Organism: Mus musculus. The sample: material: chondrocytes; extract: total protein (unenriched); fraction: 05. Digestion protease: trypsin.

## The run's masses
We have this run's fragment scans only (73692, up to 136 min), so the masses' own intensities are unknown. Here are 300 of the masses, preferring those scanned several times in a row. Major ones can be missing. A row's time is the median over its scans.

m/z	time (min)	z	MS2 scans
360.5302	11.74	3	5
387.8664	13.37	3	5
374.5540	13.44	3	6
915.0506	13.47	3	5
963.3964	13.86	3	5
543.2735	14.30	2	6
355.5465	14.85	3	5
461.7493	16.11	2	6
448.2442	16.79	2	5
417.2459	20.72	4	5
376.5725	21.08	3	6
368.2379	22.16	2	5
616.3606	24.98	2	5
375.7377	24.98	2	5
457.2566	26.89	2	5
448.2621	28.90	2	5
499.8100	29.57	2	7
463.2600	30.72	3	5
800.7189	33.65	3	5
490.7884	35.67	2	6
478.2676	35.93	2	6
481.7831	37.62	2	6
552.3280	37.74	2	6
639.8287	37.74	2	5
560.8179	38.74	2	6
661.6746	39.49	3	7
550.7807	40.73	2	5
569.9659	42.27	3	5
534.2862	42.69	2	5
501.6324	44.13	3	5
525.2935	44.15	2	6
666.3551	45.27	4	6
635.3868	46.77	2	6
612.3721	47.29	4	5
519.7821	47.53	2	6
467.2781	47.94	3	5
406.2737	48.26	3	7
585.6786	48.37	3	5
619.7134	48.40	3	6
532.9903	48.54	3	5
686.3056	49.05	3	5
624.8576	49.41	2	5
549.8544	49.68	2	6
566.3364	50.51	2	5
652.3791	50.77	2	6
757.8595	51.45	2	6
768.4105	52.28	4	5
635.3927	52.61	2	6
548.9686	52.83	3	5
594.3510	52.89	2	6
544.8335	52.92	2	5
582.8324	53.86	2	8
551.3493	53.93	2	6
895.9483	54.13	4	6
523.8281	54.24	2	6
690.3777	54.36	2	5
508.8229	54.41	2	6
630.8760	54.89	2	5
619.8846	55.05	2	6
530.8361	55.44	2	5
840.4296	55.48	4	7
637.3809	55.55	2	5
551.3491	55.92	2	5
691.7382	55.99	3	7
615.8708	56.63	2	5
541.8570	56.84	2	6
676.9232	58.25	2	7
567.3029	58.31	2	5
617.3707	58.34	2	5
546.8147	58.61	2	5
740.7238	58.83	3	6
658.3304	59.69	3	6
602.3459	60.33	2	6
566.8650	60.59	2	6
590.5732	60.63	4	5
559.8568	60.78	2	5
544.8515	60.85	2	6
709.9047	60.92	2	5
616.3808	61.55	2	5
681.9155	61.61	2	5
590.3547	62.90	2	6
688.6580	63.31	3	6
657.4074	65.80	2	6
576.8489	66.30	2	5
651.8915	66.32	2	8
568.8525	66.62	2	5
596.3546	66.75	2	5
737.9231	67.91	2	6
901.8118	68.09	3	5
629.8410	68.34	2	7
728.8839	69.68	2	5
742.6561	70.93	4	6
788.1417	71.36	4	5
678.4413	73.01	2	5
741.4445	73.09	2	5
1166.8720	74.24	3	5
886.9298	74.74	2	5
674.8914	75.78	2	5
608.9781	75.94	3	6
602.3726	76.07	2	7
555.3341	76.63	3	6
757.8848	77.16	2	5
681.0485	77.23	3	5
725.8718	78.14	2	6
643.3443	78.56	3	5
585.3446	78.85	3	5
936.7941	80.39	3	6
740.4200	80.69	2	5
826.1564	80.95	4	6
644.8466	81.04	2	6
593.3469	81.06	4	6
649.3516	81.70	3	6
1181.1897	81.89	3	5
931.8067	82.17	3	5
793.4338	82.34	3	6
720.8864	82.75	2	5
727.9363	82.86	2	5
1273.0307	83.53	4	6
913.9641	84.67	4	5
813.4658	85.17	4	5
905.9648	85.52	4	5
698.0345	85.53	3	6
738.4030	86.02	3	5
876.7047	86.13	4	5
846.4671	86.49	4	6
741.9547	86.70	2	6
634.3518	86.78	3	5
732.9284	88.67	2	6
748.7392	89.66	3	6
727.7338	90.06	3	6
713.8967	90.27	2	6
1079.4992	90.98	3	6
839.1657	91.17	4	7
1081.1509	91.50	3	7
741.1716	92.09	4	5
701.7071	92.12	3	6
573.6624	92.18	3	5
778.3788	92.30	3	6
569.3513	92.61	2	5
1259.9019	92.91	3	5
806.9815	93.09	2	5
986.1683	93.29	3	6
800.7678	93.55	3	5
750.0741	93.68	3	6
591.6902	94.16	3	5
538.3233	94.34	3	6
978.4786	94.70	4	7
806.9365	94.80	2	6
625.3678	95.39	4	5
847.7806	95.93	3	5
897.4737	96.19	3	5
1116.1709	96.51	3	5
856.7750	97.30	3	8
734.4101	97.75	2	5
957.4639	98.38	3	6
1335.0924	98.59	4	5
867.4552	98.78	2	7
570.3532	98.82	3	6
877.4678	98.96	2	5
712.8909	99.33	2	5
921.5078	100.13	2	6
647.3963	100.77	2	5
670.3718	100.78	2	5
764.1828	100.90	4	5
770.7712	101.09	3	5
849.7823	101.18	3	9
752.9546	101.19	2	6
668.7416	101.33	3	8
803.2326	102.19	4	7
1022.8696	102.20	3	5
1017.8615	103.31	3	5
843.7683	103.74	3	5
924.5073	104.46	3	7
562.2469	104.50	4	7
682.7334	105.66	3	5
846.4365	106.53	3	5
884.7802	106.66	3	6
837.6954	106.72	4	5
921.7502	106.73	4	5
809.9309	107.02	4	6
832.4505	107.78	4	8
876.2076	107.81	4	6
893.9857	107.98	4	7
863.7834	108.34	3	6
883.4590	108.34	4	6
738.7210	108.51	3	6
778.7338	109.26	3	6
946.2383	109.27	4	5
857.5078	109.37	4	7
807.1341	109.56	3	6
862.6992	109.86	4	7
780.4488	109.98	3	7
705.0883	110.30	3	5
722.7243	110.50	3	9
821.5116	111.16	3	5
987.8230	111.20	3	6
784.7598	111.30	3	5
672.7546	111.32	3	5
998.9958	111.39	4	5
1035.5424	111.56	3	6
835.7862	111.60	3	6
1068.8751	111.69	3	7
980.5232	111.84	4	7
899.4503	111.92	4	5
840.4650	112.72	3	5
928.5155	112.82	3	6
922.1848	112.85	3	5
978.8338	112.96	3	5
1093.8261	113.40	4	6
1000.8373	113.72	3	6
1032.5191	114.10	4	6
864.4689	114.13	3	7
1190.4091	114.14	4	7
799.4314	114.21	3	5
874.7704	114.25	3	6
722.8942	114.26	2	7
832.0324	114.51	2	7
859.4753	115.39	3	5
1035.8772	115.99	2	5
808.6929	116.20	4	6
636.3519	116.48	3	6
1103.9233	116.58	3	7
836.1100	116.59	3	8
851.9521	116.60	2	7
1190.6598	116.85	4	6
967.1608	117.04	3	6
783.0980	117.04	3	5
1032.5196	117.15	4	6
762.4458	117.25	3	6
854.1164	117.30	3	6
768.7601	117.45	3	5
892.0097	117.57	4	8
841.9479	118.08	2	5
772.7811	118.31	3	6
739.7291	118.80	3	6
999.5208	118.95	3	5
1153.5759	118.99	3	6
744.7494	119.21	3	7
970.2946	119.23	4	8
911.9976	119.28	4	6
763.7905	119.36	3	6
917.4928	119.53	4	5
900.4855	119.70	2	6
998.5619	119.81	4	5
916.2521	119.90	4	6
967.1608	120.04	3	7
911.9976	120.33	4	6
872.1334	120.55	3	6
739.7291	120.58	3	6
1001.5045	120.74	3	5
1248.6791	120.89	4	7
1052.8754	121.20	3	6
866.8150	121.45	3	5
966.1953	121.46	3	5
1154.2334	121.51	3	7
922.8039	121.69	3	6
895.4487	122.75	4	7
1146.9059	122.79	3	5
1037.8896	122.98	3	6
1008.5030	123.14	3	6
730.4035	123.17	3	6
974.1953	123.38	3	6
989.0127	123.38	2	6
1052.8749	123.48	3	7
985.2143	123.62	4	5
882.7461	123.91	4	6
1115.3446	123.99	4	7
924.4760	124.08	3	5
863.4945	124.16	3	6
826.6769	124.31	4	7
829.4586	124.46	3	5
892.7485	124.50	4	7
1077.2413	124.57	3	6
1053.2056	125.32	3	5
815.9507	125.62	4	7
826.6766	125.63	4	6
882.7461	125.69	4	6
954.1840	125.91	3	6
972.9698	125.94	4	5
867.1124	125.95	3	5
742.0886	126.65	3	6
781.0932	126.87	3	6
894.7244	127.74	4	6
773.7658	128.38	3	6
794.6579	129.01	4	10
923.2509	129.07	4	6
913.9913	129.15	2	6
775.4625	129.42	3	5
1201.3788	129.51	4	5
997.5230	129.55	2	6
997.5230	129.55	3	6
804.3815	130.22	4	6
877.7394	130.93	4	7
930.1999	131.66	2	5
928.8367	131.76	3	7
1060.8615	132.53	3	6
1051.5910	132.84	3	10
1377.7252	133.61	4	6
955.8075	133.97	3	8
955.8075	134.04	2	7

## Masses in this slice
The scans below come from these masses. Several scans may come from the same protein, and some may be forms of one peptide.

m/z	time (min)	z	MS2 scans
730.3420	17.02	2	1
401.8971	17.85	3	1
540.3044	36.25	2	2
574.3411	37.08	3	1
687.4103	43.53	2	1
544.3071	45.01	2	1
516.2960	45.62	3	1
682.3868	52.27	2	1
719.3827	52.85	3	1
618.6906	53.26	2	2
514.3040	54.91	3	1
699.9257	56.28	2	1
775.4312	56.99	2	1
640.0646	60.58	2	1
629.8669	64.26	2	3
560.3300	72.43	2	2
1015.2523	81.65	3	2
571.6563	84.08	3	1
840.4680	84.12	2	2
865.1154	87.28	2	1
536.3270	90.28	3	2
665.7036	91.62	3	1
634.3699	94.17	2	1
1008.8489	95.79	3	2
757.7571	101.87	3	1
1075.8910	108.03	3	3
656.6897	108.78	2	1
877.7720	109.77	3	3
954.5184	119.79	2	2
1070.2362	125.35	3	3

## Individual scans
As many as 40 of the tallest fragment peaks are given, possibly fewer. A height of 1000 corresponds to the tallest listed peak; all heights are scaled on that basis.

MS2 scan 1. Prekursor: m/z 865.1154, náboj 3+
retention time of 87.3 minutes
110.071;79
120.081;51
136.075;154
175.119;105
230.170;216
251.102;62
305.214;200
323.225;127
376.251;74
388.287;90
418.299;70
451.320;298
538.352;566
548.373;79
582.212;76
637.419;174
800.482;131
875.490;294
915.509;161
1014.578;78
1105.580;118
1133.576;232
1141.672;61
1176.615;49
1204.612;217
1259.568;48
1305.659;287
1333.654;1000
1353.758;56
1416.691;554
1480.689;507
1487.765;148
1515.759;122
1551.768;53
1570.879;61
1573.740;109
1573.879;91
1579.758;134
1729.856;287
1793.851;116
Best hit: (+304.21)-LRGEDEEAEM(+15.99)VVDYVSK(+304.21)
P(correct): 0.99
From: Mitochondrial 10-formyltetrahydrofolate dehydrogenase (Aldh1l2, Q8K009)
Labelled peaks:
m/z 136.075: immonium Y
m/z 305.214: whole tag
m/z 418.299: b1
m/z 451.320: y1
m/z 538.352: y2
m/z 637.419: y3
m/z 800.482: y4
m/z 875.490: b5
m/z 915.509: y5
m/z 1014.578: y6
m/z 1105.580: a7
m/z 1133.576: b7
m/z 1176.615: a8
m/z 1204.612: b8
m/z 1305.659: a9
m/z 1333.654: b9
m/z 1416.691: b10-CH4SO
m/z 1480.689: b10
m/z 1515.759: b11-CH4SO
m/z 1551.768: a11
m/z 1579.758: b11
m/z 1729.856: b13-CH4SO
m/z 1793.851: b13

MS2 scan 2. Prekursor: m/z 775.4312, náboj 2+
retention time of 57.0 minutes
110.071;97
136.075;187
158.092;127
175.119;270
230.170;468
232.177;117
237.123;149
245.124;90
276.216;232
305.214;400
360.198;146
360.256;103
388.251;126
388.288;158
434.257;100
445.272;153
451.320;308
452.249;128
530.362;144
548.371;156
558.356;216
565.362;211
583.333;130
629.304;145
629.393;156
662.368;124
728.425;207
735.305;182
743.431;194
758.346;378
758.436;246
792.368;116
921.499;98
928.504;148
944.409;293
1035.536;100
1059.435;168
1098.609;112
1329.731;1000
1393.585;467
Best hit: (+304.21)-M(+15.99)GIAEYNK(+304.21)
P(correct): 0.99
From: Isoleucine--tRNA ligase, cytoplasmic (Iars1, Q8BU30)
Labelled peaks:
m/z 136.075: immonium Y
m/z 305.214: whole tag
m/z 445.272: b2-CH4SO
m/z 451.320: y1
m/z 452.249: b1
m/z 558.356: b3-CH4SO
m/z 565.362: y2
m/z 629.393: b4-CH4SO
m/z 728.425: y3
m/z 743.431: precursor-CH4SO 2+
m/z 758.436: b5-CH4SO
m/z 921.499: b6-CH4SO
m/z 928.504: y5
m/z 1035.536: b7-CH4SO
m/z 1098.609: y7

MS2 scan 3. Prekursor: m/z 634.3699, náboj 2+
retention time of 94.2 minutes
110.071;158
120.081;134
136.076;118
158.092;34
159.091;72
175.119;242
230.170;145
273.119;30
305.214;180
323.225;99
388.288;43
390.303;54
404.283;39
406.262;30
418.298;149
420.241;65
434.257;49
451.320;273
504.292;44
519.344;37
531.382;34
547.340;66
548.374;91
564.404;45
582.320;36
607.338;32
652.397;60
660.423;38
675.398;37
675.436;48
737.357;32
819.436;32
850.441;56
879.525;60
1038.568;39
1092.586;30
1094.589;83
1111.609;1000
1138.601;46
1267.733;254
Best hit: (+304.21)-LLSGFGVDR
P(correct): 0.99
From: Tensin-1 (Tns1, E9Q0S6)
Labelled peaks:
m/z 120.081: immonium F
m/z 158.092: y1-NH3
m/z 175.119: y1
m/z 273.119: y2-NH3
m/z 305.214: whole tag
m/z 390.303: a1
m/z 418.298: b1
m/z 531.382: b2
m/z 675.436: b4
m/z 737.357: y7
m/z 850.441: y8
m/z 879.525: b6
m/z 1267.733: precursor

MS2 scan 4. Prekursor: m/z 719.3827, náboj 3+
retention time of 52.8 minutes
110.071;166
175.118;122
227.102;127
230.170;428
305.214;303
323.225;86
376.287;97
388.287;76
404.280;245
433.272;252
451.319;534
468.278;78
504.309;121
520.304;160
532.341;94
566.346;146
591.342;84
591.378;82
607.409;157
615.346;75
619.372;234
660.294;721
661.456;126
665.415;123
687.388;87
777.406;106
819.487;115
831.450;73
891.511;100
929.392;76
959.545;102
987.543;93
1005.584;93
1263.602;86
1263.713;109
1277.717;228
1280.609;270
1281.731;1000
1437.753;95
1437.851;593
Best hit: (+304.21)-NTVTQSASGDPEVDK(+304.21)
P(correct): 0.90
From: Eukaryotic translation initiation factor 2A (Eif2a, Q8BJW6)
Labelled peaks:
m/z 305.214: whole tag
m/z 451.319: y1
m/z 520.304: b2
m/z 566.346: y2
m/z 591.378: a3
m/z 619.372: b3
m/z 665.415: y3
m/z 831.450: b5-NH3
m/z 891.511: y5

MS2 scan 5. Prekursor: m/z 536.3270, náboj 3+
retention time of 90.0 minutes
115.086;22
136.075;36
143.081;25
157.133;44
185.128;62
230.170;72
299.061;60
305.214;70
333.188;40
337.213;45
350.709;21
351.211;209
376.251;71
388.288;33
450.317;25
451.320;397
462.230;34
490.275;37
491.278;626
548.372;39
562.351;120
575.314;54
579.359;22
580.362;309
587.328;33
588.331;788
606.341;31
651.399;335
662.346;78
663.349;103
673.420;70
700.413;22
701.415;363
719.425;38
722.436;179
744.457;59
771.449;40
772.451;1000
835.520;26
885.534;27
Best hit: (+304.21)-ADPLALAAEK(+304.21)
P(correct): 0.99
From: Mitochondrial 10-formyltetrahydrofolate dehydrogenase (Aldh1l2, Q8K009)
Labelled peaks:
m/z 115.086: int. AA-CO
m/z 143.081: int. AA
m/z 157.133: int. LA-CO
m/z 185.128: int. LA
m/z 305.214: whole tag
m/z 376.251: b1
m/z 451.320: y1
m/z 491.278: b2
m/z 562.351: y2-H2O
m/z 580.362: y2
m/z 588.331: b3
m/z 651.399: y3
m/z 673.420: a4
m/z 701.415: b4
m/z 722.436: y4
m/z 744.457: a5
m/z 772.451: b5
m/z 835.520: y5
m/z 885.534: b6

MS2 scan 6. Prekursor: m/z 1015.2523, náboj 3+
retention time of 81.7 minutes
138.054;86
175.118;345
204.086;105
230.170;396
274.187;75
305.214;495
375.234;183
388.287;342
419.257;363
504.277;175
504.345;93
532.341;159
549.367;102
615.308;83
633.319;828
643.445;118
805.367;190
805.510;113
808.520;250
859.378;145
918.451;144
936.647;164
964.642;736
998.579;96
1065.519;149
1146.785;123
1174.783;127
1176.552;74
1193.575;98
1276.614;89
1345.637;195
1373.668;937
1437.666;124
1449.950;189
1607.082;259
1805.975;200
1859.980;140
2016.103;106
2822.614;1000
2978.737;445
Best hit: (+304.21)-NLK(+304.21)PIK(+304.21)PM(+15.99)QFLGDEETVR
P(correct): 0.99
From: Phosphoglycerate mutase 1 (Pgam1, Q9DBJ1)
Labelled peaks:
m/z 175.118: y1
m/z 274.187: y2
m/z 305.214: whole tag
m/z 375.234: y3
m/z 419.257: b1
m/z 504.277: y4
m/z 504.345: a2
m/z 532.341: b2
m/z 615.308: y5-H2O
m/z 633.319: y5
m/z 643.445: int. LK(+304.21)P
m/z 805.367: y7
m/z 918.451: y8
m/z 936.647: a3
m/z 964.642: b3
m/z 1065.519: y9
m/z 1146.785: a5
m/z 1174.783: b5
m/z 1176.552: y10-NH3
m/z 1193.575: y10
m/z 1276.614: y11-CH4SO
m/z 1373.668: y12-CH4SO
m/z 1437.666: y12
m/z 1607.082: b6
m/z 1805.975: y13-CH4SO
m/z 2016.103: y15-CH4SO

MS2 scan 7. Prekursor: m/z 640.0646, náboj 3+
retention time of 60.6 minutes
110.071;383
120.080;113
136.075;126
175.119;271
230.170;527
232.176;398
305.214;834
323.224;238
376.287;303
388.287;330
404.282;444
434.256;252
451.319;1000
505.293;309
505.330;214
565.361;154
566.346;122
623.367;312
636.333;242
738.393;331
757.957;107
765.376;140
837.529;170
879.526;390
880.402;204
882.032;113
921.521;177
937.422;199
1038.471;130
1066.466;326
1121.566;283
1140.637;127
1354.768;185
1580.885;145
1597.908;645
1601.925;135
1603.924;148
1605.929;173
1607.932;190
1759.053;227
Best hit: (+304.21)-VTLSTDK(+304.21)NK(+304.21)
P(correct): 0.99
From: Isoleucine--tRNA ligase, cytoplasmic (Iars1, Q8BU30)
Labelled peaks:
m/z 305.214: whole tag
m/z 376.287: a1
m/z 404.282: b1
m/z 451.319: y1
m/z 505.330: b2
m/z 565.361: y2
m/z 757.957: y8 2+
m/z 921.521: b6

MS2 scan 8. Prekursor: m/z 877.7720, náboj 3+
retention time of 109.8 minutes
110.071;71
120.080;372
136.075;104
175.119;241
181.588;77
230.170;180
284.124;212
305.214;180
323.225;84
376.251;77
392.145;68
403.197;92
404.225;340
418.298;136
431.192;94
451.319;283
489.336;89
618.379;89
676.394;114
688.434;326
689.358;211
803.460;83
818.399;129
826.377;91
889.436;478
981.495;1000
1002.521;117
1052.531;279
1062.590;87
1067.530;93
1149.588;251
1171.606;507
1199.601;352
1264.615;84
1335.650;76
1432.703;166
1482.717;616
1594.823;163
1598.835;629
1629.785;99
Best hit: (+304.21)-REFEDAFPADFIAEGIDQTR
P(correct): 0.99
From: Isoleucine--tRNA ligase, cytoplasmic (Iars1, Q8BU30)
Labelled peaks:
m/z 120.080: immonium F
m/z 175.119: y1
m/z 284.124: int. PAD
m/z 305.214: whole tag
m/z 392.145: int. FED
m/z 404.225: y3
m/z 431.192: int. DAFP
m/z 689.358: y6
m/z 818.399: y7
m/z 889.436: y8
m/z 981.495: b5
m/z 1002.521: y9
m/z 1052.531: b6
m/z 1149.588: y10
m/z 1171.606: a7
m/z 1199.601: b7
m/z 1264.615: y11
m/z 1335.650: y12
m/z 1432.703: y13
m/z 1482.717: b10
m/z 1629.785: b11

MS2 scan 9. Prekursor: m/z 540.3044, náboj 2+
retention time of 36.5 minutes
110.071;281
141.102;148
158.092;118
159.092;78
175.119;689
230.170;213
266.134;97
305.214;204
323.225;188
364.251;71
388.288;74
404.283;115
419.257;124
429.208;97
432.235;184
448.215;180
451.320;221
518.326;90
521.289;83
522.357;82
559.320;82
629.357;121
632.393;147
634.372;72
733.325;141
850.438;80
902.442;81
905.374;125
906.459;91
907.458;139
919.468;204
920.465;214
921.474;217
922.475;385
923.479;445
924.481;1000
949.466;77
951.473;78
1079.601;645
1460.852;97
Best hit: (+304.21)-VVEASDR
P(correct): 0.35
Competing matches: (+304.21)-VLDSEGR, probability 0.10; another sequence or form, probability 0.55
From: E3 ubiquitin-protein ligase BRE1B (Rnf40, Q3U319), if the peptide is right
Labelled peaks (best match):
m/z 158.092: y1-NH3
m/z 175.119: y1
m/z 305.214: whole tag
m/z 404.283: b1
m/z 448.215: y4
m/z 632.393: b3
m/z 1079.601: precursor

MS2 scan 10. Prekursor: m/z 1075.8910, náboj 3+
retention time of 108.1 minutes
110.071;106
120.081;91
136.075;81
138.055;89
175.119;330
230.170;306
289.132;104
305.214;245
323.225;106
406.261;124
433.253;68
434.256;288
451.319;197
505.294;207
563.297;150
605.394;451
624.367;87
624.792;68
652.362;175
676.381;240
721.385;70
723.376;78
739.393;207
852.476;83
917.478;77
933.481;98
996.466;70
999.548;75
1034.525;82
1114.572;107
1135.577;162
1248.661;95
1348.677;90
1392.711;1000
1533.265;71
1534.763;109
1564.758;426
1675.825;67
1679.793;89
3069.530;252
Best hit: (+304.21)-EAFSLFDK(+304.21)DGDGSITTQELGTVMR
P(correct): 0.99
From: Calmodulin-like protein 3 (Calml3, Q9D6P8)
Labelled peaks:
m/z 120.081: immonium F
m/z 175.119: y1
m/z 289.132: y2-NH3
m/z 305.214: whole tag
m/z 406.261: a1
m/z 434.256: b1
m/z 505.294: b2
m/z 563.297: y5
m/z 624.367: a3
m/z 652.362: b3
m/z 676.381: y6
m/z 721.385: b4-H2O
m/z 739.393: b4
m/z 852.476: b5
m/z 917.478: b11 2+
m/z 933.481: y8
m/z 999.548: b6
m/z 1034.525: y9
m/z 1114.572: b7
m/z 1135.577: y10
m/z 1248.661: y11
m/z 1392.711: y13
m/z 1564.758: y15
m/z 1679.793: y16

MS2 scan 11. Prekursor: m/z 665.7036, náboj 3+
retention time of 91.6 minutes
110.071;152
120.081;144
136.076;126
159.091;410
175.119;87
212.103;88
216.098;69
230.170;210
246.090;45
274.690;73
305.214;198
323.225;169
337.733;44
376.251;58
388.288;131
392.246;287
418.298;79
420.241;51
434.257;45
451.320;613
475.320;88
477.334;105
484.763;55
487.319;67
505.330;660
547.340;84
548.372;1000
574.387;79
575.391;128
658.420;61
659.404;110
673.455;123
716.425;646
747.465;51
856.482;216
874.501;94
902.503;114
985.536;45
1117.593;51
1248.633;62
Best hit: (+304.21)-SLPNWTNMAQPK(+304.21)
P(correct): 0.99
From: Exocyst complex component 4 (Exoc4, O35382)
Labelled peaks:
m/z 159.091: immonium W
m/z 212.103: int. PN
m/z 216.098: int. TN
m/z 246.090: int. NM
m/z 274.690: y2 2+
m/z 305.214: whole tag
m/z 392.246: b1
m/z 451.320: y1
m/z 477.334: a2
m/z 487.319: b2-H2O
m/z 505.330: b2
m/z 548.372: y2
m/z 574.387: a3
m/z 658.420: y3-H2O
m/z 659.404: y3-NH3
m/z 716.425: b4
m/z 747.465: y4
m/z 902.503: b5
m/z 985.536: b6-H2O
m/z 1117.593: b7
m/z 1248.633: b8

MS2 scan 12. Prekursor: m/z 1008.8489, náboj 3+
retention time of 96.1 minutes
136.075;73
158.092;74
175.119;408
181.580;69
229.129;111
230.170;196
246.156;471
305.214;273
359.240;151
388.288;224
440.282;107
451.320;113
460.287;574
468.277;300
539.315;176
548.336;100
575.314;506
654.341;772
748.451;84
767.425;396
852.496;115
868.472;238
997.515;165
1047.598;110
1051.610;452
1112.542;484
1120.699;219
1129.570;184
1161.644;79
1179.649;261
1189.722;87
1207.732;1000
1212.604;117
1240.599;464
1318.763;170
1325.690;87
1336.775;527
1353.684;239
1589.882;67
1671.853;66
Best hit: (+304.21)-YADLTEDQLPSC(+47.98)ESLK(+304.21)DTIAR
P(correct): 0.85
Competing matches: another sequence or form, probability 0.15
From: Phosphoglycerate mutase 1 (Pgam1, Q9DBJ1)
Labelled peaks:
m/z 136.075: immonium Y
m/z 158.092: y1-NH3
m/z 175.119: y1
m/z 229.129: y2-NH3
m/z 246.156: y2
m/z 305.214: whole tag
m/z 359.240: y3
m/z 440.282: a1
m/z 460.287: y4
m/z 468.277: b1
m/z 539.315: b2
m/z 548.336: int. K(+304.21)D
m/z 575.314: y5
m/z 654.341: b3
m/z 748.451: int. SLK(+304.21)D
m/z 767.425: b4
m/z 868.472: b5
m/z 997.515: b6
m/z 1112.542: b7
m/z 1120.699: y7
m/z 1129.570: y17 2+
m/z 1189.722: y8-H2O
m/z 1207.732: y8
m/z 1212.604: a8
m/z 1240.599: b8
m/z 1318.763: y9-H2O
m/z 1325.690: a9
m/z 1336.775: y9
m/z 1353.684: b9
m/z 1671.853: y12

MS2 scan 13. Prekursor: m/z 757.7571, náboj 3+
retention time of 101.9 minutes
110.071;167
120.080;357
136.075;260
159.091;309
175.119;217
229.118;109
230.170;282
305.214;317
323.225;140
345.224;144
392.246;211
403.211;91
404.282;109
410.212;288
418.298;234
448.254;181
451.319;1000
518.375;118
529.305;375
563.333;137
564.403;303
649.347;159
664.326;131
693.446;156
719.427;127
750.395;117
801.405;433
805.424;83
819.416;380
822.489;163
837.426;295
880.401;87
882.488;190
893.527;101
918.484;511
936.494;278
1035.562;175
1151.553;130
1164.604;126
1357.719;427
Best hit: (+304.21)-SAGETSVVELTAEELK(+304.21)
P(correct): 0.99
From: Mitochondrial 10-formyltetrahydrofolate dehydrogenase (Aldh1l2, Q8K009)
Labelled peaks:
m/z 229.118: int. VE
m/z 305.214: whole tag
m/z 392.246: b1
m/z 451.319: y1
m/z 564.403: y2
m/z 649.347: b4
m/z 693.446: y3
m/z 750.395: b5
m/z 819.416: b6-H2O
m/z 822.489: y4
m/z 837.426: b6
m/z 893.527: y5
m/z 918.484: b7-H2O
m/z 936.494: b7
m/z 1035.562: b8
m/z 1164.604: b9

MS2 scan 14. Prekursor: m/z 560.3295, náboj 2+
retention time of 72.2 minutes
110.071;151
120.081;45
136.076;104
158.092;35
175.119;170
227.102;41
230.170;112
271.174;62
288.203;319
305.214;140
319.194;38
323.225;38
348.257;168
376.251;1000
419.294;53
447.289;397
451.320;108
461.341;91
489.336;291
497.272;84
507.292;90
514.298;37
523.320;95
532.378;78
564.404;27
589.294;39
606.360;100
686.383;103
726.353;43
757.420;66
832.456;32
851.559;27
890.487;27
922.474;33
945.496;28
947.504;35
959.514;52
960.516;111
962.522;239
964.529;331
Best hit: (+304.21)-AMVPELR
P(correct): 0.95
From: Pre-mRNA-splicing factor ATP-dependent RNA helicase DHX16 (Dhx16, Q921Y1)
Labelled peaks:
m/z 158.092: y1-NH3
m/z 175.119: y1
m/z 227.102: int. PE
m/z 271.174: y2-NH3
m/z 288.203: y2
m/z 305.214: whole tag
m/z 348.257: a1
m/z 376.251: b1
m/z 497.272: y4-NH3
m/z 507.292: b2
m/z 514.298: y4
m/z 606.360: b3
m/z 832.456: b5
Further peaks fit a co-eluting peptide: (+304.21)-AFYAPVHADDLR, charge 3, m/z 560.30; its peaks: b2 523.320, y5 589.294, b3 686.383, y6 726.353, b4 757.420, y8 922.474

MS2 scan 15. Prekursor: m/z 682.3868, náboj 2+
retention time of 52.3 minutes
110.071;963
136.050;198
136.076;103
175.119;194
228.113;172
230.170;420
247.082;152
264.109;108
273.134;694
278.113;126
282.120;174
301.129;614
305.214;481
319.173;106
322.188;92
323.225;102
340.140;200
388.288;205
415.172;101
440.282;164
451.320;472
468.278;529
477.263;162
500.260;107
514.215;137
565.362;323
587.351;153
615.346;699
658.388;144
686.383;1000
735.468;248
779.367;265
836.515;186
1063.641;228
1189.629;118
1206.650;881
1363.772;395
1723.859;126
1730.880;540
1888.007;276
Best hit: HYGGLTGLNK(+304.21)
P(correct): 0.99
From: Phosphoglycerate mutase 1 (Pgam1, Q9DBJ1) (or a close relative)
Labelled peaks:
m/z 110.071: immonium H
m/z 136.076: immonium Y
m/z 273.134: a2
m/z 278.113: int. YGG
m/z 301.129: b2
m/z 305.214: whole tag
m/z 340.140: b3-H2O
m/z 415.172: b4
m/z 451.320: y1
m/z 565.362: y2
m/z 735.468: y4
m/z 836.515: y5
m/z 1063.641: y8
m/z 1363.772: precursor

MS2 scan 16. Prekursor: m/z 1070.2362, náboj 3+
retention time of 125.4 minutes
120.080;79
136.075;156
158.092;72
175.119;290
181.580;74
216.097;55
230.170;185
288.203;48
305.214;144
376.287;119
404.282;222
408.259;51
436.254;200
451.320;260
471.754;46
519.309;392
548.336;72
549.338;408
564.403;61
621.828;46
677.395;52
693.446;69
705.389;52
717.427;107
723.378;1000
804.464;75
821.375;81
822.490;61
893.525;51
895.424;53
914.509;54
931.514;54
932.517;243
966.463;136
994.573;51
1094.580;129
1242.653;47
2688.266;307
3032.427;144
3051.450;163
Compared with scan 13, the neutral mass is about 937.44 Da heavier. Recurring here: scan 13's y1, y2, y3, y4 and y5.
Best hit: (+304.21)-MIPASQYFSAGETSVVELTAEELK(+304.21)
P(correct): 0.99
From: Mitochondrial 10-formyltetrahydrofolate dehydrogenase (Aldh1l2, Q8K009)
Labelled peaks:
m/z 120.080: immonium F
m/z 136.075: immonium Y
m/z 216.097: int. SAG
m/z 305.214: whole tag
m/z 408.259: a1
m/z 436.254: b1
m/z 451.320: y1
m/z 549.338: b2
m/z 564.403: y2
m/z 693.446: y3
m/z 717.427: b4
m/z 804.464: b5
m/z 822.490: y4
m/z 893.525: y5
m/z 914.509: b6-H2O
m/z 931.514: y15-H2O 2+
m/z 932.517: b6
m/z 994.573: y6
m/z 1242.653: b8

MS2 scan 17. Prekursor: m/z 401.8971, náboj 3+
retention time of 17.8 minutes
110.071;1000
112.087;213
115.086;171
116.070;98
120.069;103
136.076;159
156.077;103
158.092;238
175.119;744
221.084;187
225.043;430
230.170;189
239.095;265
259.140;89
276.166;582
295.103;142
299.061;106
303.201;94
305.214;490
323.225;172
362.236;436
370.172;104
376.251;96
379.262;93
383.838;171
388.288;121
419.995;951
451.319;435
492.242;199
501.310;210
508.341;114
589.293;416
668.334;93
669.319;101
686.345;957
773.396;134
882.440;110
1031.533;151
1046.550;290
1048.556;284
Best hit: (+304.21)-GRPPSTER
P(correct): 0.90
Competing matches: (+304.21)-GRPPSETR, probability 0.05
From: Histone-lysine N-methyltransferase 2A (Kmt2a, P55200)
Labelled peaks (best match):
m/z 112.087: immonium R-NH3
m/z 158.092: y1-NH3
m/z 175.119: y1
m/z 305.214: whole tag
m/z 362.236: b1
m/z 492.242: y4
m/z 501.310: b2-NH3
m/z 589.293: y5
m/z 668.334: y6-H2O
m/z 669.319: y6-NH3
m/z 686.345: y6

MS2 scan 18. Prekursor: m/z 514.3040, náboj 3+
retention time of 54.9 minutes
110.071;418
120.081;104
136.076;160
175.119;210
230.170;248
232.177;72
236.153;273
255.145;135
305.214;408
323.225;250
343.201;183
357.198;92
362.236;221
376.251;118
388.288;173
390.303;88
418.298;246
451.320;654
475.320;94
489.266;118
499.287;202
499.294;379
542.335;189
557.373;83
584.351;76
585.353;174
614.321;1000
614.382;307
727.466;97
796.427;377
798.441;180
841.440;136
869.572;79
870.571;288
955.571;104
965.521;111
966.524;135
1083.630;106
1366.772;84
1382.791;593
Best hit: (+304.21)-GHDVTIYK(+304.21)
P(correct): 0.99
From: V-type immunoglobulin domain-containing suppressor of T-cell activation (Vsir, Q9D659)
Labelled peaks:
m/z 110.071: immonium H
m/z 136.076: immonium Y
m/z 305.214: whole tag
m/z 357.198: b4 2+
m/z 362.236: b1
m/z 451.320: y1
m/z 499.294: b2
m/z 614.321: b3
m/z 614.382: y2
m/z 727.466: y3
m/z 796.427: b5-H2O

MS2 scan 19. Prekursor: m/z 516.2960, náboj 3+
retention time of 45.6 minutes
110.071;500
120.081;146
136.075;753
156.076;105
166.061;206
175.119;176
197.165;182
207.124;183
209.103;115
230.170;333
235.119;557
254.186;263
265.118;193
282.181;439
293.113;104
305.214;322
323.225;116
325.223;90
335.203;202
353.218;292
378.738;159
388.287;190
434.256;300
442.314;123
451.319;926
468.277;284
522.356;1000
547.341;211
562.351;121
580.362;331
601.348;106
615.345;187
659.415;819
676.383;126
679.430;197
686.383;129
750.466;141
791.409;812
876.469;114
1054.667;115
Best hit: (+304.21)-ELEDPHAK(+304.21)
P(correct): 0.99
From: Pre-mRNA-splicing factor ATP-dependent RNA helicase DHX16 (Dhx16, Q921Y1)
Labelled peaks:
m/z 110.071: immonium H
m/z 207.124: int. PH-CO
m/z 209.103: int. HA
m/z 235.119: int. PH
m/z 305.214: whole tag
m/z 378.738: y4 2+
m/z 434.256: b1
m/z 451.319: y1
m/z 522.356: y2
m/z 547.341: b2
m/z 659.415: y3
m/z 676.383: b3
m/z 791.409: b4

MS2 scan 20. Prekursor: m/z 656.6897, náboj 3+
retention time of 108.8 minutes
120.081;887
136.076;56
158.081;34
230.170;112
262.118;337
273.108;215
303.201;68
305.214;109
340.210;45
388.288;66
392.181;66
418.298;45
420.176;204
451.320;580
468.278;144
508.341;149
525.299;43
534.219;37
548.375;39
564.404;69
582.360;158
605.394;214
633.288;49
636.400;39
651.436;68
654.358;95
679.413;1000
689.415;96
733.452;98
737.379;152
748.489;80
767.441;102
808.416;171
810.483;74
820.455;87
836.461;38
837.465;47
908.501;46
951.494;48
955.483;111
Best hit: (+304.21)-YGPDAFFNFPGK(+304.21)
P(correct): 0.99
From: Lipopolysaccharide-responsive and beige-like anchor protein (Lrba, Q9ESE1)
Labelled peaks:
m/z 120.081: immonium F
m/z 136.076: immonium Y
m/z 262.118: int. FN
m/z 303.201: y3 2+
m/z 305.214: whole tag
m/z 451.320: y1
m/z 468.278: b1
m/z 508.341: y2
m/z 525.299: b2
m/z 605.394: y3
m/z 737.379: b4
m/z 808.416: b5
m/z 955.483: b6

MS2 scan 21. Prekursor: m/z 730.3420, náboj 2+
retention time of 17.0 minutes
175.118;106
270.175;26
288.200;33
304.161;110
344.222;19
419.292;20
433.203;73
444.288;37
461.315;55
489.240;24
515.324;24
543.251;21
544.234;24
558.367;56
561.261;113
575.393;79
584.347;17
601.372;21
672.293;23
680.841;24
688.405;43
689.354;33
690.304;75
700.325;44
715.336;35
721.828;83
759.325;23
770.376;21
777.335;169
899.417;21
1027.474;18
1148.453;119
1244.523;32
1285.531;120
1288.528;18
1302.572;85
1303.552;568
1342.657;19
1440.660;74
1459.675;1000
Best hit: (+304.21)-RAC(+47.98)SEQEER
P(correct): 0.90
From: Syntaxin-16 (Stx16, Q8BVI5)
Labelled peaks:
m/z 175.118: y1
m/z 304.161: y2
m/z 433.203: y3
m/z 461.315: b1
m/z 515.324: b2-NH3
m/z 543.251: y4-H2O
m/z 544.234: y4-NH3
m/z 561.261: y4
m/z 672.293: y5-H2O
m/z 690.304: y5
m/z 721.828: precursor-NH3 2+
m/z 759.325: y6-H2O
m/z 770.376: b4
m/z 777.335: y6
m/z 899.417: b5
m/z 1027.474: b6
m/z 1459.675: precursor

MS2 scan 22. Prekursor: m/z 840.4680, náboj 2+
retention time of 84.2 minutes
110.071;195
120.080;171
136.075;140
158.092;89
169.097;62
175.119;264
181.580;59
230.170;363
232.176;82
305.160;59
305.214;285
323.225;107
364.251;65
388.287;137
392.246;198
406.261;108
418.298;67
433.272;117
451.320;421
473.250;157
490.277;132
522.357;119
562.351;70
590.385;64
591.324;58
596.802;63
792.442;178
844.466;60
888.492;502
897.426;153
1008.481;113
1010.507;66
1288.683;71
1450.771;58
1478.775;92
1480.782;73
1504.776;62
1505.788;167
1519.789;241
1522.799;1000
Best hit: (+304.21)-SLGTEPSLTPAFR
P(correct): 0.99
From: Inositol 1,4,5-trisphosphate receptor-interacting protein-like 2 (Itpripl2, Q3UV16)
Labelled peaks:
m/z 120.080: immonium F
m/z 158.092: y1-NH3
m/z 175.119: y1
m/z 305.160: y2-NH3
m/z 305.214: whole tag
m/z 364.251: a1
m/z 392.246: b1
m/z 473.250: y4-NH3
m/z 490.277: y4
m/z 562.351: b3
m/z 591.324: y5
m/z 792.442: b5
m/z 888.492: y8
m/z 1288.683: y12

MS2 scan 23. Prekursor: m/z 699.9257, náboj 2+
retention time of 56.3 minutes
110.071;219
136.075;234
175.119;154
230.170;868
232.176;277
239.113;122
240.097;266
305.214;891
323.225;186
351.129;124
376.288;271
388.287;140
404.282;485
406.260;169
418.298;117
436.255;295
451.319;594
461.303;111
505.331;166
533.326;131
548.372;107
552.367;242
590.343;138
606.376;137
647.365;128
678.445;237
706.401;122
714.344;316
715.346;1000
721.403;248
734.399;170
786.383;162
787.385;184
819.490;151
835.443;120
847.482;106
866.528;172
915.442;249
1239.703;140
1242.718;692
Best hit: (+304.21)-VEGGSLTK(+304.21)
P(correct): 0.99
From: protein-serine/threonine phosphatase (Ppm1a, Q9EQE3)
Labelled peaks:
m/z 305.214: whole tag
m/z 376.288: a1
m/z 404.282: b1
m/z 451.319: y1
m/z 505.331: a2
m/z 533.326: b2
m/z 552.367: y2
m/z 590.343: b3
m/z 647.365: b4
m/z 706.401: a5
m/z 734.399: b5
m/z 819.490: a6
m/z 847.482: b6
m/z 866.528: y6

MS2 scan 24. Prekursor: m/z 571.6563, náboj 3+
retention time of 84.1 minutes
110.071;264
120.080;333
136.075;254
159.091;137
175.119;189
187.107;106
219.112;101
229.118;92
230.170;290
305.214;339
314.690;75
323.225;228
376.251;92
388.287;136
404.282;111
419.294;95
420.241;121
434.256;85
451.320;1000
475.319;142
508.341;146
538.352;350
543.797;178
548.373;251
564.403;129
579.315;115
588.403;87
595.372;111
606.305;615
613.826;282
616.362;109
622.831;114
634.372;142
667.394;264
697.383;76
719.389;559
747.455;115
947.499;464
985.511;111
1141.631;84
Best hit: (+304.21)-DADLLDVESK(+304.21)
P(correct): 0.99
From: Pleckstrin homology-like domain family B member 2 (Phldb2, Q8K1N2)
Labelled peaks:
m/z 305.214: whole tag
m/z 420.241: b1
m/z 451.320: y1
m/z 538.352: y2
m/z 606.305: b3
m/z 667.394: y3
m/z 719.389: b4
m/z 947.499: b6

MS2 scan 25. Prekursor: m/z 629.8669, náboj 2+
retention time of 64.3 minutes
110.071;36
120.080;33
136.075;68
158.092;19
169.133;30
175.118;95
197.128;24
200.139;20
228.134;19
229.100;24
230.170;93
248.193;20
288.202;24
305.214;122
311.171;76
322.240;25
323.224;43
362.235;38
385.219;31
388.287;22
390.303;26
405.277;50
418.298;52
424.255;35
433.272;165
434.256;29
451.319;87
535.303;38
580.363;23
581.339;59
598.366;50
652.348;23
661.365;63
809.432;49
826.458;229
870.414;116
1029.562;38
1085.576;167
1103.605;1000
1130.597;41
Best hit: (+304.21)-QPMPVNIR
P(correct): 0.99
From: Chromatin target of PRMT1 protein (Chtop, Q9CY57)
Labelled peaks:
m/z 158.092: y1-NH3
m/z 175.118: y1
m/z 288.202: y2
m/z 305.214: whole tag
m/z 311.171: int. PVN
m/z 385.219: y3-NH3
m/z 405.277: a1
m/z 424.255: int. PVNI
m/z 433.272: b1
m/z 581.339: y5-NH3
m/z 598.366: y5
m/z 652.348: int. PMPVNI
m/z 661.365: b3
m/z 809.432: y7-NH3
m/z 826.458: y7

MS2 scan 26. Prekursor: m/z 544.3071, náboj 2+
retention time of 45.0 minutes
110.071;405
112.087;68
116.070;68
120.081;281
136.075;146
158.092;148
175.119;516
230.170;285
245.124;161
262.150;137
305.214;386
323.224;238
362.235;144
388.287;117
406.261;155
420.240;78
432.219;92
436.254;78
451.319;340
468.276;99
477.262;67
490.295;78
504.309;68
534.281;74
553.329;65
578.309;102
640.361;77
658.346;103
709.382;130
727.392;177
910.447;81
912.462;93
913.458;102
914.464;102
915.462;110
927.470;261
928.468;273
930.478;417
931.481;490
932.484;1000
Best hit: (+304.21)-TFSSVSR
P(correct): 0.99
From: Lipopolysaccharide-responsive and beige-like anchor protein (Lrba, Q9ESE1)
Labelled peaks:
m/z 112.087: immonium R-NH3
m/z 120.081: immonium F
m/z 158.092: y1-NH3
m/z 175.119: y1
m/z 245.124: y2-NH3
m/z 262.150: y2
m/z 305.214: whole tag
m/z 406.261: b1
m/z 553.329: b2
m/z 640.361: b3
m/z 709.382: b4-H2O
m/z 727.392: b4

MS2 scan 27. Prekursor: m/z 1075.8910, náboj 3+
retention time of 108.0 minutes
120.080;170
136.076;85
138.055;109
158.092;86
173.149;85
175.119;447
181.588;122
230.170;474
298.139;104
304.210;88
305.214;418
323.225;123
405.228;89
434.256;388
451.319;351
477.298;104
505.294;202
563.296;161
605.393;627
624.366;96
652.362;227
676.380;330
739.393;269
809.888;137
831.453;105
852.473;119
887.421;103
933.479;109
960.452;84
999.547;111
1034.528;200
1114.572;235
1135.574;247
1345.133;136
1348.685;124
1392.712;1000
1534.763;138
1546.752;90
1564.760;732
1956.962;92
Same precursor as scan 10 and at about the same time. The peaks in common include that scan's y1, y5, y6, y8, y9, y10, y13 and y15.
Best hit: (+304.21)-EAFSLFDK(+304.21)DGDGSITTQELGTVMR
P(correct): 0.99
From: Calmodulin-like protein 3 (Calml3, Q9D6P8)
Labelled peaks:
m/z 120.080: immonium F
m/z 158.092: y1-NH3
m/z 175.119: y1
m/z 305.214: whole tag
m/z 405.228: y3
m/z 434.256: b1
m/z 477.298: a2
m/z 505.294: b2
m/z 563.296: y5
m/z 624.366: a3
m/z 652.362: b3
m/z 676.380: y6
m/z 739.393: b4
m/z 831.453: b9 2+
m/z 852.473: b5
m/z 933.479: y8
m/z 999.547: b6
m/z 1034.528: y9
m/z 1114.572: b7
m/z 1135.574: y10
m/z 1392.712: y13
m/z 1546.752: y15-H2O
m/z 1564.760: y15

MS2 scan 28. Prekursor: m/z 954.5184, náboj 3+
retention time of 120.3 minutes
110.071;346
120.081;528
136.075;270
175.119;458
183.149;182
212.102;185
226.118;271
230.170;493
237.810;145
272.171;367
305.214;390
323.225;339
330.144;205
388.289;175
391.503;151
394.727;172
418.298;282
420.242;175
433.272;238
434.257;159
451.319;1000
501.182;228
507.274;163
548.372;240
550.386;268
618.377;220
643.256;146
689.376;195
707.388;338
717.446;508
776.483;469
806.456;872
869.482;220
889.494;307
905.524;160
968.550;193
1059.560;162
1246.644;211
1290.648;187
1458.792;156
Best hit: (+304.21)-EIAVGDSEGQIVIYDVGEQIAVPR
P(correct): 0.90
From: Cytoplasmic dynein 1 intermediate chain 2 (Dync1i2, O88487)
Labelled peaks:
m/z 136.075: immonium Y
m/z 175.119: y1
m/z 272.171: y2
m/z 305.214: whole tag
m/z 434.257: b1
m/z 618.377: b3
m/z 717.446: b4
m/z 869.482: y8
m/z 889.494: b6
m/z 968.550: y9
m/z 1246.644: y11
m/z 1290.648: b10
m/z 1458.792: y13
Further peaks fit a co-eluting peptide: (+304.21)-DSVTVFVSNLPYSIEEPEVK(+304.21), charge 3, m/z 954.19; its peaks: y1 451.319, b2 507.274, y2 550.386, b4 707.388, y4 776.483, b5 806.456, y5 905.524

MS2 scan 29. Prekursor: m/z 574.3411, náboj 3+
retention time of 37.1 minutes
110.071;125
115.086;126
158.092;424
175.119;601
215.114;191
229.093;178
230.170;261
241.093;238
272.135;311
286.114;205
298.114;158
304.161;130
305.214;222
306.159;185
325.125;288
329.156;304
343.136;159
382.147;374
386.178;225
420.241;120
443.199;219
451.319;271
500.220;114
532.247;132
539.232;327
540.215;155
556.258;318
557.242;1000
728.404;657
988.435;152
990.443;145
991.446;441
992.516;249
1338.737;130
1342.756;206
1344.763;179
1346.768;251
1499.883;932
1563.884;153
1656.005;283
Best hit: (+304.21)-EAM(+15.99)K(+304.21)GEK(+304.21)
P(correct): 0.60
Competing matches: another sequence or form, probability 0.40
From: Nuclear transcription factor Y subunit beta (Nfyb, P63139), if the peptide is right
Labelled peaks:
m/z 305.214: whole tag
m/z 451.319: y1

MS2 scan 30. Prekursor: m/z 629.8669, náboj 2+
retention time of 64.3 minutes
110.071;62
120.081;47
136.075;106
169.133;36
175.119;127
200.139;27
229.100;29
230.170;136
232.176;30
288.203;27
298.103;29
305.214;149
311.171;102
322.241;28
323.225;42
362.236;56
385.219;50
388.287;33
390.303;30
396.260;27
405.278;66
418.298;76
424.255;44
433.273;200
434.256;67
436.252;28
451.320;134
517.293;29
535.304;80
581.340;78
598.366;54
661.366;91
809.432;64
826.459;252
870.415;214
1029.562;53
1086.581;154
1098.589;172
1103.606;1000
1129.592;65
The same precursor as scan 25 and at about the same time. The peaks in common include that scan's b1, b3, y1, y2, y5 and y7.
Best hit: (+304.21)-QPMPVNIR
P(correct): 0.99
From: Chromatin target of PRMT1 protein (Chtop, Q9CY57)
Labelled peaks:
m/z 175.119: y1
m/z 288.203: y2
m/z 305.214: whole tag
m/z 311.171: int. PVN
m/z 385.219: y3-NH3
m/z 405.278: a1
m/z 424.255: int. PVNI
m/z 433.273: b1
m/z 581.340: y5-NH3
m/z 598.366: y5
m/z 661.366: b3
m/z 809.432: y7-NH3
m/z 826.459: y7

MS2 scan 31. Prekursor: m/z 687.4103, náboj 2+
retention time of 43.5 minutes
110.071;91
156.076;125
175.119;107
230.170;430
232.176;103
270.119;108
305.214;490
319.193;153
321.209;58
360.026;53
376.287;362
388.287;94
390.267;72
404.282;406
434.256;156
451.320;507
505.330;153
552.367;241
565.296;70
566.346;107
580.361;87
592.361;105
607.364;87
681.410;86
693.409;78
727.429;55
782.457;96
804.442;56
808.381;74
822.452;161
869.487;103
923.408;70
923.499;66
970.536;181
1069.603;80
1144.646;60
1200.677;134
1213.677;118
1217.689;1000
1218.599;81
Best hit: (+304.21)-VTSTETK(+304.21)
P(correct): 0.99
From: E3 ubiquitin-protein ligase BRE1B (Rnf40, Q3U319)
Labelled peaks:
m/z 305.214: whole tag
m/z 376.287: a1
m/z 404.282: b1
m/z 451.320: y1
m/z 505.330: b2
m/z 552.367: y2
m/z 592.361: b3
m/z 681.410: y3
m/z 693.409: b4
m/z 782.457: y4
m/z 804.442: b5-H2O
m/z 822.452: b5
m/z 869.487: y5
m/z 923.499: b6
m/z 970.536: y6

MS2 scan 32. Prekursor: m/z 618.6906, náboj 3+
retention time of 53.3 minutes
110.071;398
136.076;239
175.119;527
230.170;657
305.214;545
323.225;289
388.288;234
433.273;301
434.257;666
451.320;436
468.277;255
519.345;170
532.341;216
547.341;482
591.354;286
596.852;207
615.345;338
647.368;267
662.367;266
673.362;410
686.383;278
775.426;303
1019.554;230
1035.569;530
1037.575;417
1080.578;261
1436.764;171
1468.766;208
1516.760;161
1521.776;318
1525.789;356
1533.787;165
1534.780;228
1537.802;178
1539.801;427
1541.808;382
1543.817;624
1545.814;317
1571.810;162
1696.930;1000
Best hit: (+304.21)-LEDSK(+304.21)PNSSLR
P(correct): 0.99
From: Expressed sequence AA414768 (AA414768, A0ABJ3HP67)
Labelled peaks:
m/z 175.119: y1
m/z 305.214: whole tag
m/z 519.345: a2
m/z 547.341: b2
m/z 591.354: b5 2+
m/z 596.852: y8 2+
m/z 662.367: b3
m/z 673.362: y6
m/z 775.426: b9-NH3 2+
m/z 1436.764: y10

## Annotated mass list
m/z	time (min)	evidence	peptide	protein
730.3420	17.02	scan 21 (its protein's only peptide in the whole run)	(+304.21)-RAC(+47.98)SEQEER	Stx16 (rests on one peptide)
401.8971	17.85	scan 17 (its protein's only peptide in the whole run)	(+304.21)-GRPPSTER	Kmt2a (rests on one peptide)
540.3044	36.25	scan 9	(+304.21)-VVEASDR (only a guess)	Rnf40, if the peptide is right
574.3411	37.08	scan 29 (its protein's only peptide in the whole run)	(+304.21)-EAM(+15.99)K(+304.21)GEK(+304.21) (uncertain)	Nfyb, if the peptide is right (rests on one peptide)
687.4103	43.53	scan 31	(+304.21)-VTSTETK(+304.21)	Rnf40
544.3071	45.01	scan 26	(+304.21)-TFSSVSR	Lrba
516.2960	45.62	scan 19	(+304.21)-ELEDPHAK(+304.21)	Dhx16
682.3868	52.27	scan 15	HYGGLTGLNK(+304.21)	Pgam1 (or a close relative)
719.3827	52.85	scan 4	(+304.21)-NTVTQSASGDPEVDK(+304.21)	Eif2a
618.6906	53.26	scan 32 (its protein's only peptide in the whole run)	(+304.21)-LEDSK(+304.21)PNSSLR	Expressed sequence AA414768 (A0ABJ3HP67) (rests on one peptide)
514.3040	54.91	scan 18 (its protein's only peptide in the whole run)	(+304.21)-GHDVTIYK(+304.21)	Vsir (rests on one peptide)
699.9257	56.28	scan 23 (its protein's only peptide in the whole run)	(+304.21)-VEGGSLTK(+304.21)	Ppm1a (rests on one peptide)
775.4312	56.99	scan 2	(+304.21)-M(+15.99)GIAEYNK(+304.21)	Iars1
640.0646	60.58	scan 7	(+304.21)-VTLSTDK(+304.21)NK(+304.21)	Iars1
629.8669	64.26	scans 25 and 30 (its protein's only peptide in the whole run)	(+304.21)-QPMPVNIR	Chtop (rests on one peptide)
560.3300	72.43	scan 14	(+304.21)-AMVPELR	Dhx16
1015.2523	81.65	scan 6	(+304.21)-NLK(+304.21)PIK(+304.21)PM(+15.99)QFLGDEETVR	Pgam1
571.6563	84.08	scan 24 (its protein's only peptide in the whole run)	(+304.21)-DADLLDVESK(+304.21)	Phldb2 (rests on one peptide)
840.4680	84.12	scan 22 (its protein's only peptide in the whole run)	(+304.21)-SLGTEPSLTPAFR	Itpripl2 (rests on one peptide)
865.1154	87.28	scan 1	(+304.21)-LRGEDEEAEM(+15.99)VVDYVSK(+304.21)	Aldh1l2
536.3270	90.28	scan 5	(+304.21)-ADPLALAAEK(+304.21)	Aldh1l2
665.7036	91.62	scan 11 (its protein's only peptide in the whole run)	(+304.21)-SLPNWTNMAQPK(+304.21)	Exoc4 (rests on one peptide)
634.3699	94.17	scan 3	(+304.21)-LLSGFGVDR	Tns1
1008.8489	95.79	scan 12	(+304.21)-YADLTEDQLPSC(+47.98)ESLK(+304.21)DTIAR	Pgam1
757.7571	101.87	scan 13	(+304.21)-SAGETSVVELTAEELK(+304.21)	Aldh1l2
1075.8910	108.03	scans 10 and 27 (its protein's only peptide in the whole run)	(+304.21)-EAFSLFDK(+304.21)DGDGSITTQELGTVMR	Calml3 (rests on one peptide)
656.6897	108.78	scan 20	(+304.21)-YGPDAFFNFPGK(+304.21)	Lrba
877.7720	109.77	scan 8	(+304.21)-REFEDAFPADFIAEGIDQTR	Iars1
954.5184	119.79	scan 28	(+304.21)-EIAVGDSEGQIVIYDVGEQIAVPR	Dync1i2
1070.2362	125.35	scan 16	(+304.21)-MIPASQYFSAGETSVVELTAEELK(+304.21)	Aldh1l2

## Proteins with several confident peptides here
- Scans 1, 5, 13 and 16: 4 peptides of Mitochondrial 10-formyltetrahydrofolate dehydrogenase (Aldh1l2, Q8K009). These scans cover residues 61-70, 320-343 and 416-432 of its 923 residues.
- Scans 2, 7 and 8: 3 peptides of Isoleucine--tRNA ligase, cytoplasmic (Iars1, Q8BU30). These scans cover residues 111-118, 546-565 and 879-887 of its 1262 residues.
- Scans 6, 12 and 15: 3 peptides of Phosphoglycerate mutase 1 (Pgam1, Q9DBJ1). These scans cover residues 91-100, 142-162 and 223-240 of its 254 residues. 1 of the peptides could also come from a close relative.
- Scans 14 and 19: 2 peptides of Pre-mRNA-splicing factor ATP-dependent RNA helicase DHX16 (Dhx16, Q921Y1). These scans cover residues 224-230 and 1023-1030 of its 1044 residues.
- Scans 20 and 26: 2 peptides of Lipopolysaccharide-responsive and beige-like anchor protein (Lrba, Q9ESE1). These scans cover residues 201-212 and 2332-2338 of its 2856 residues.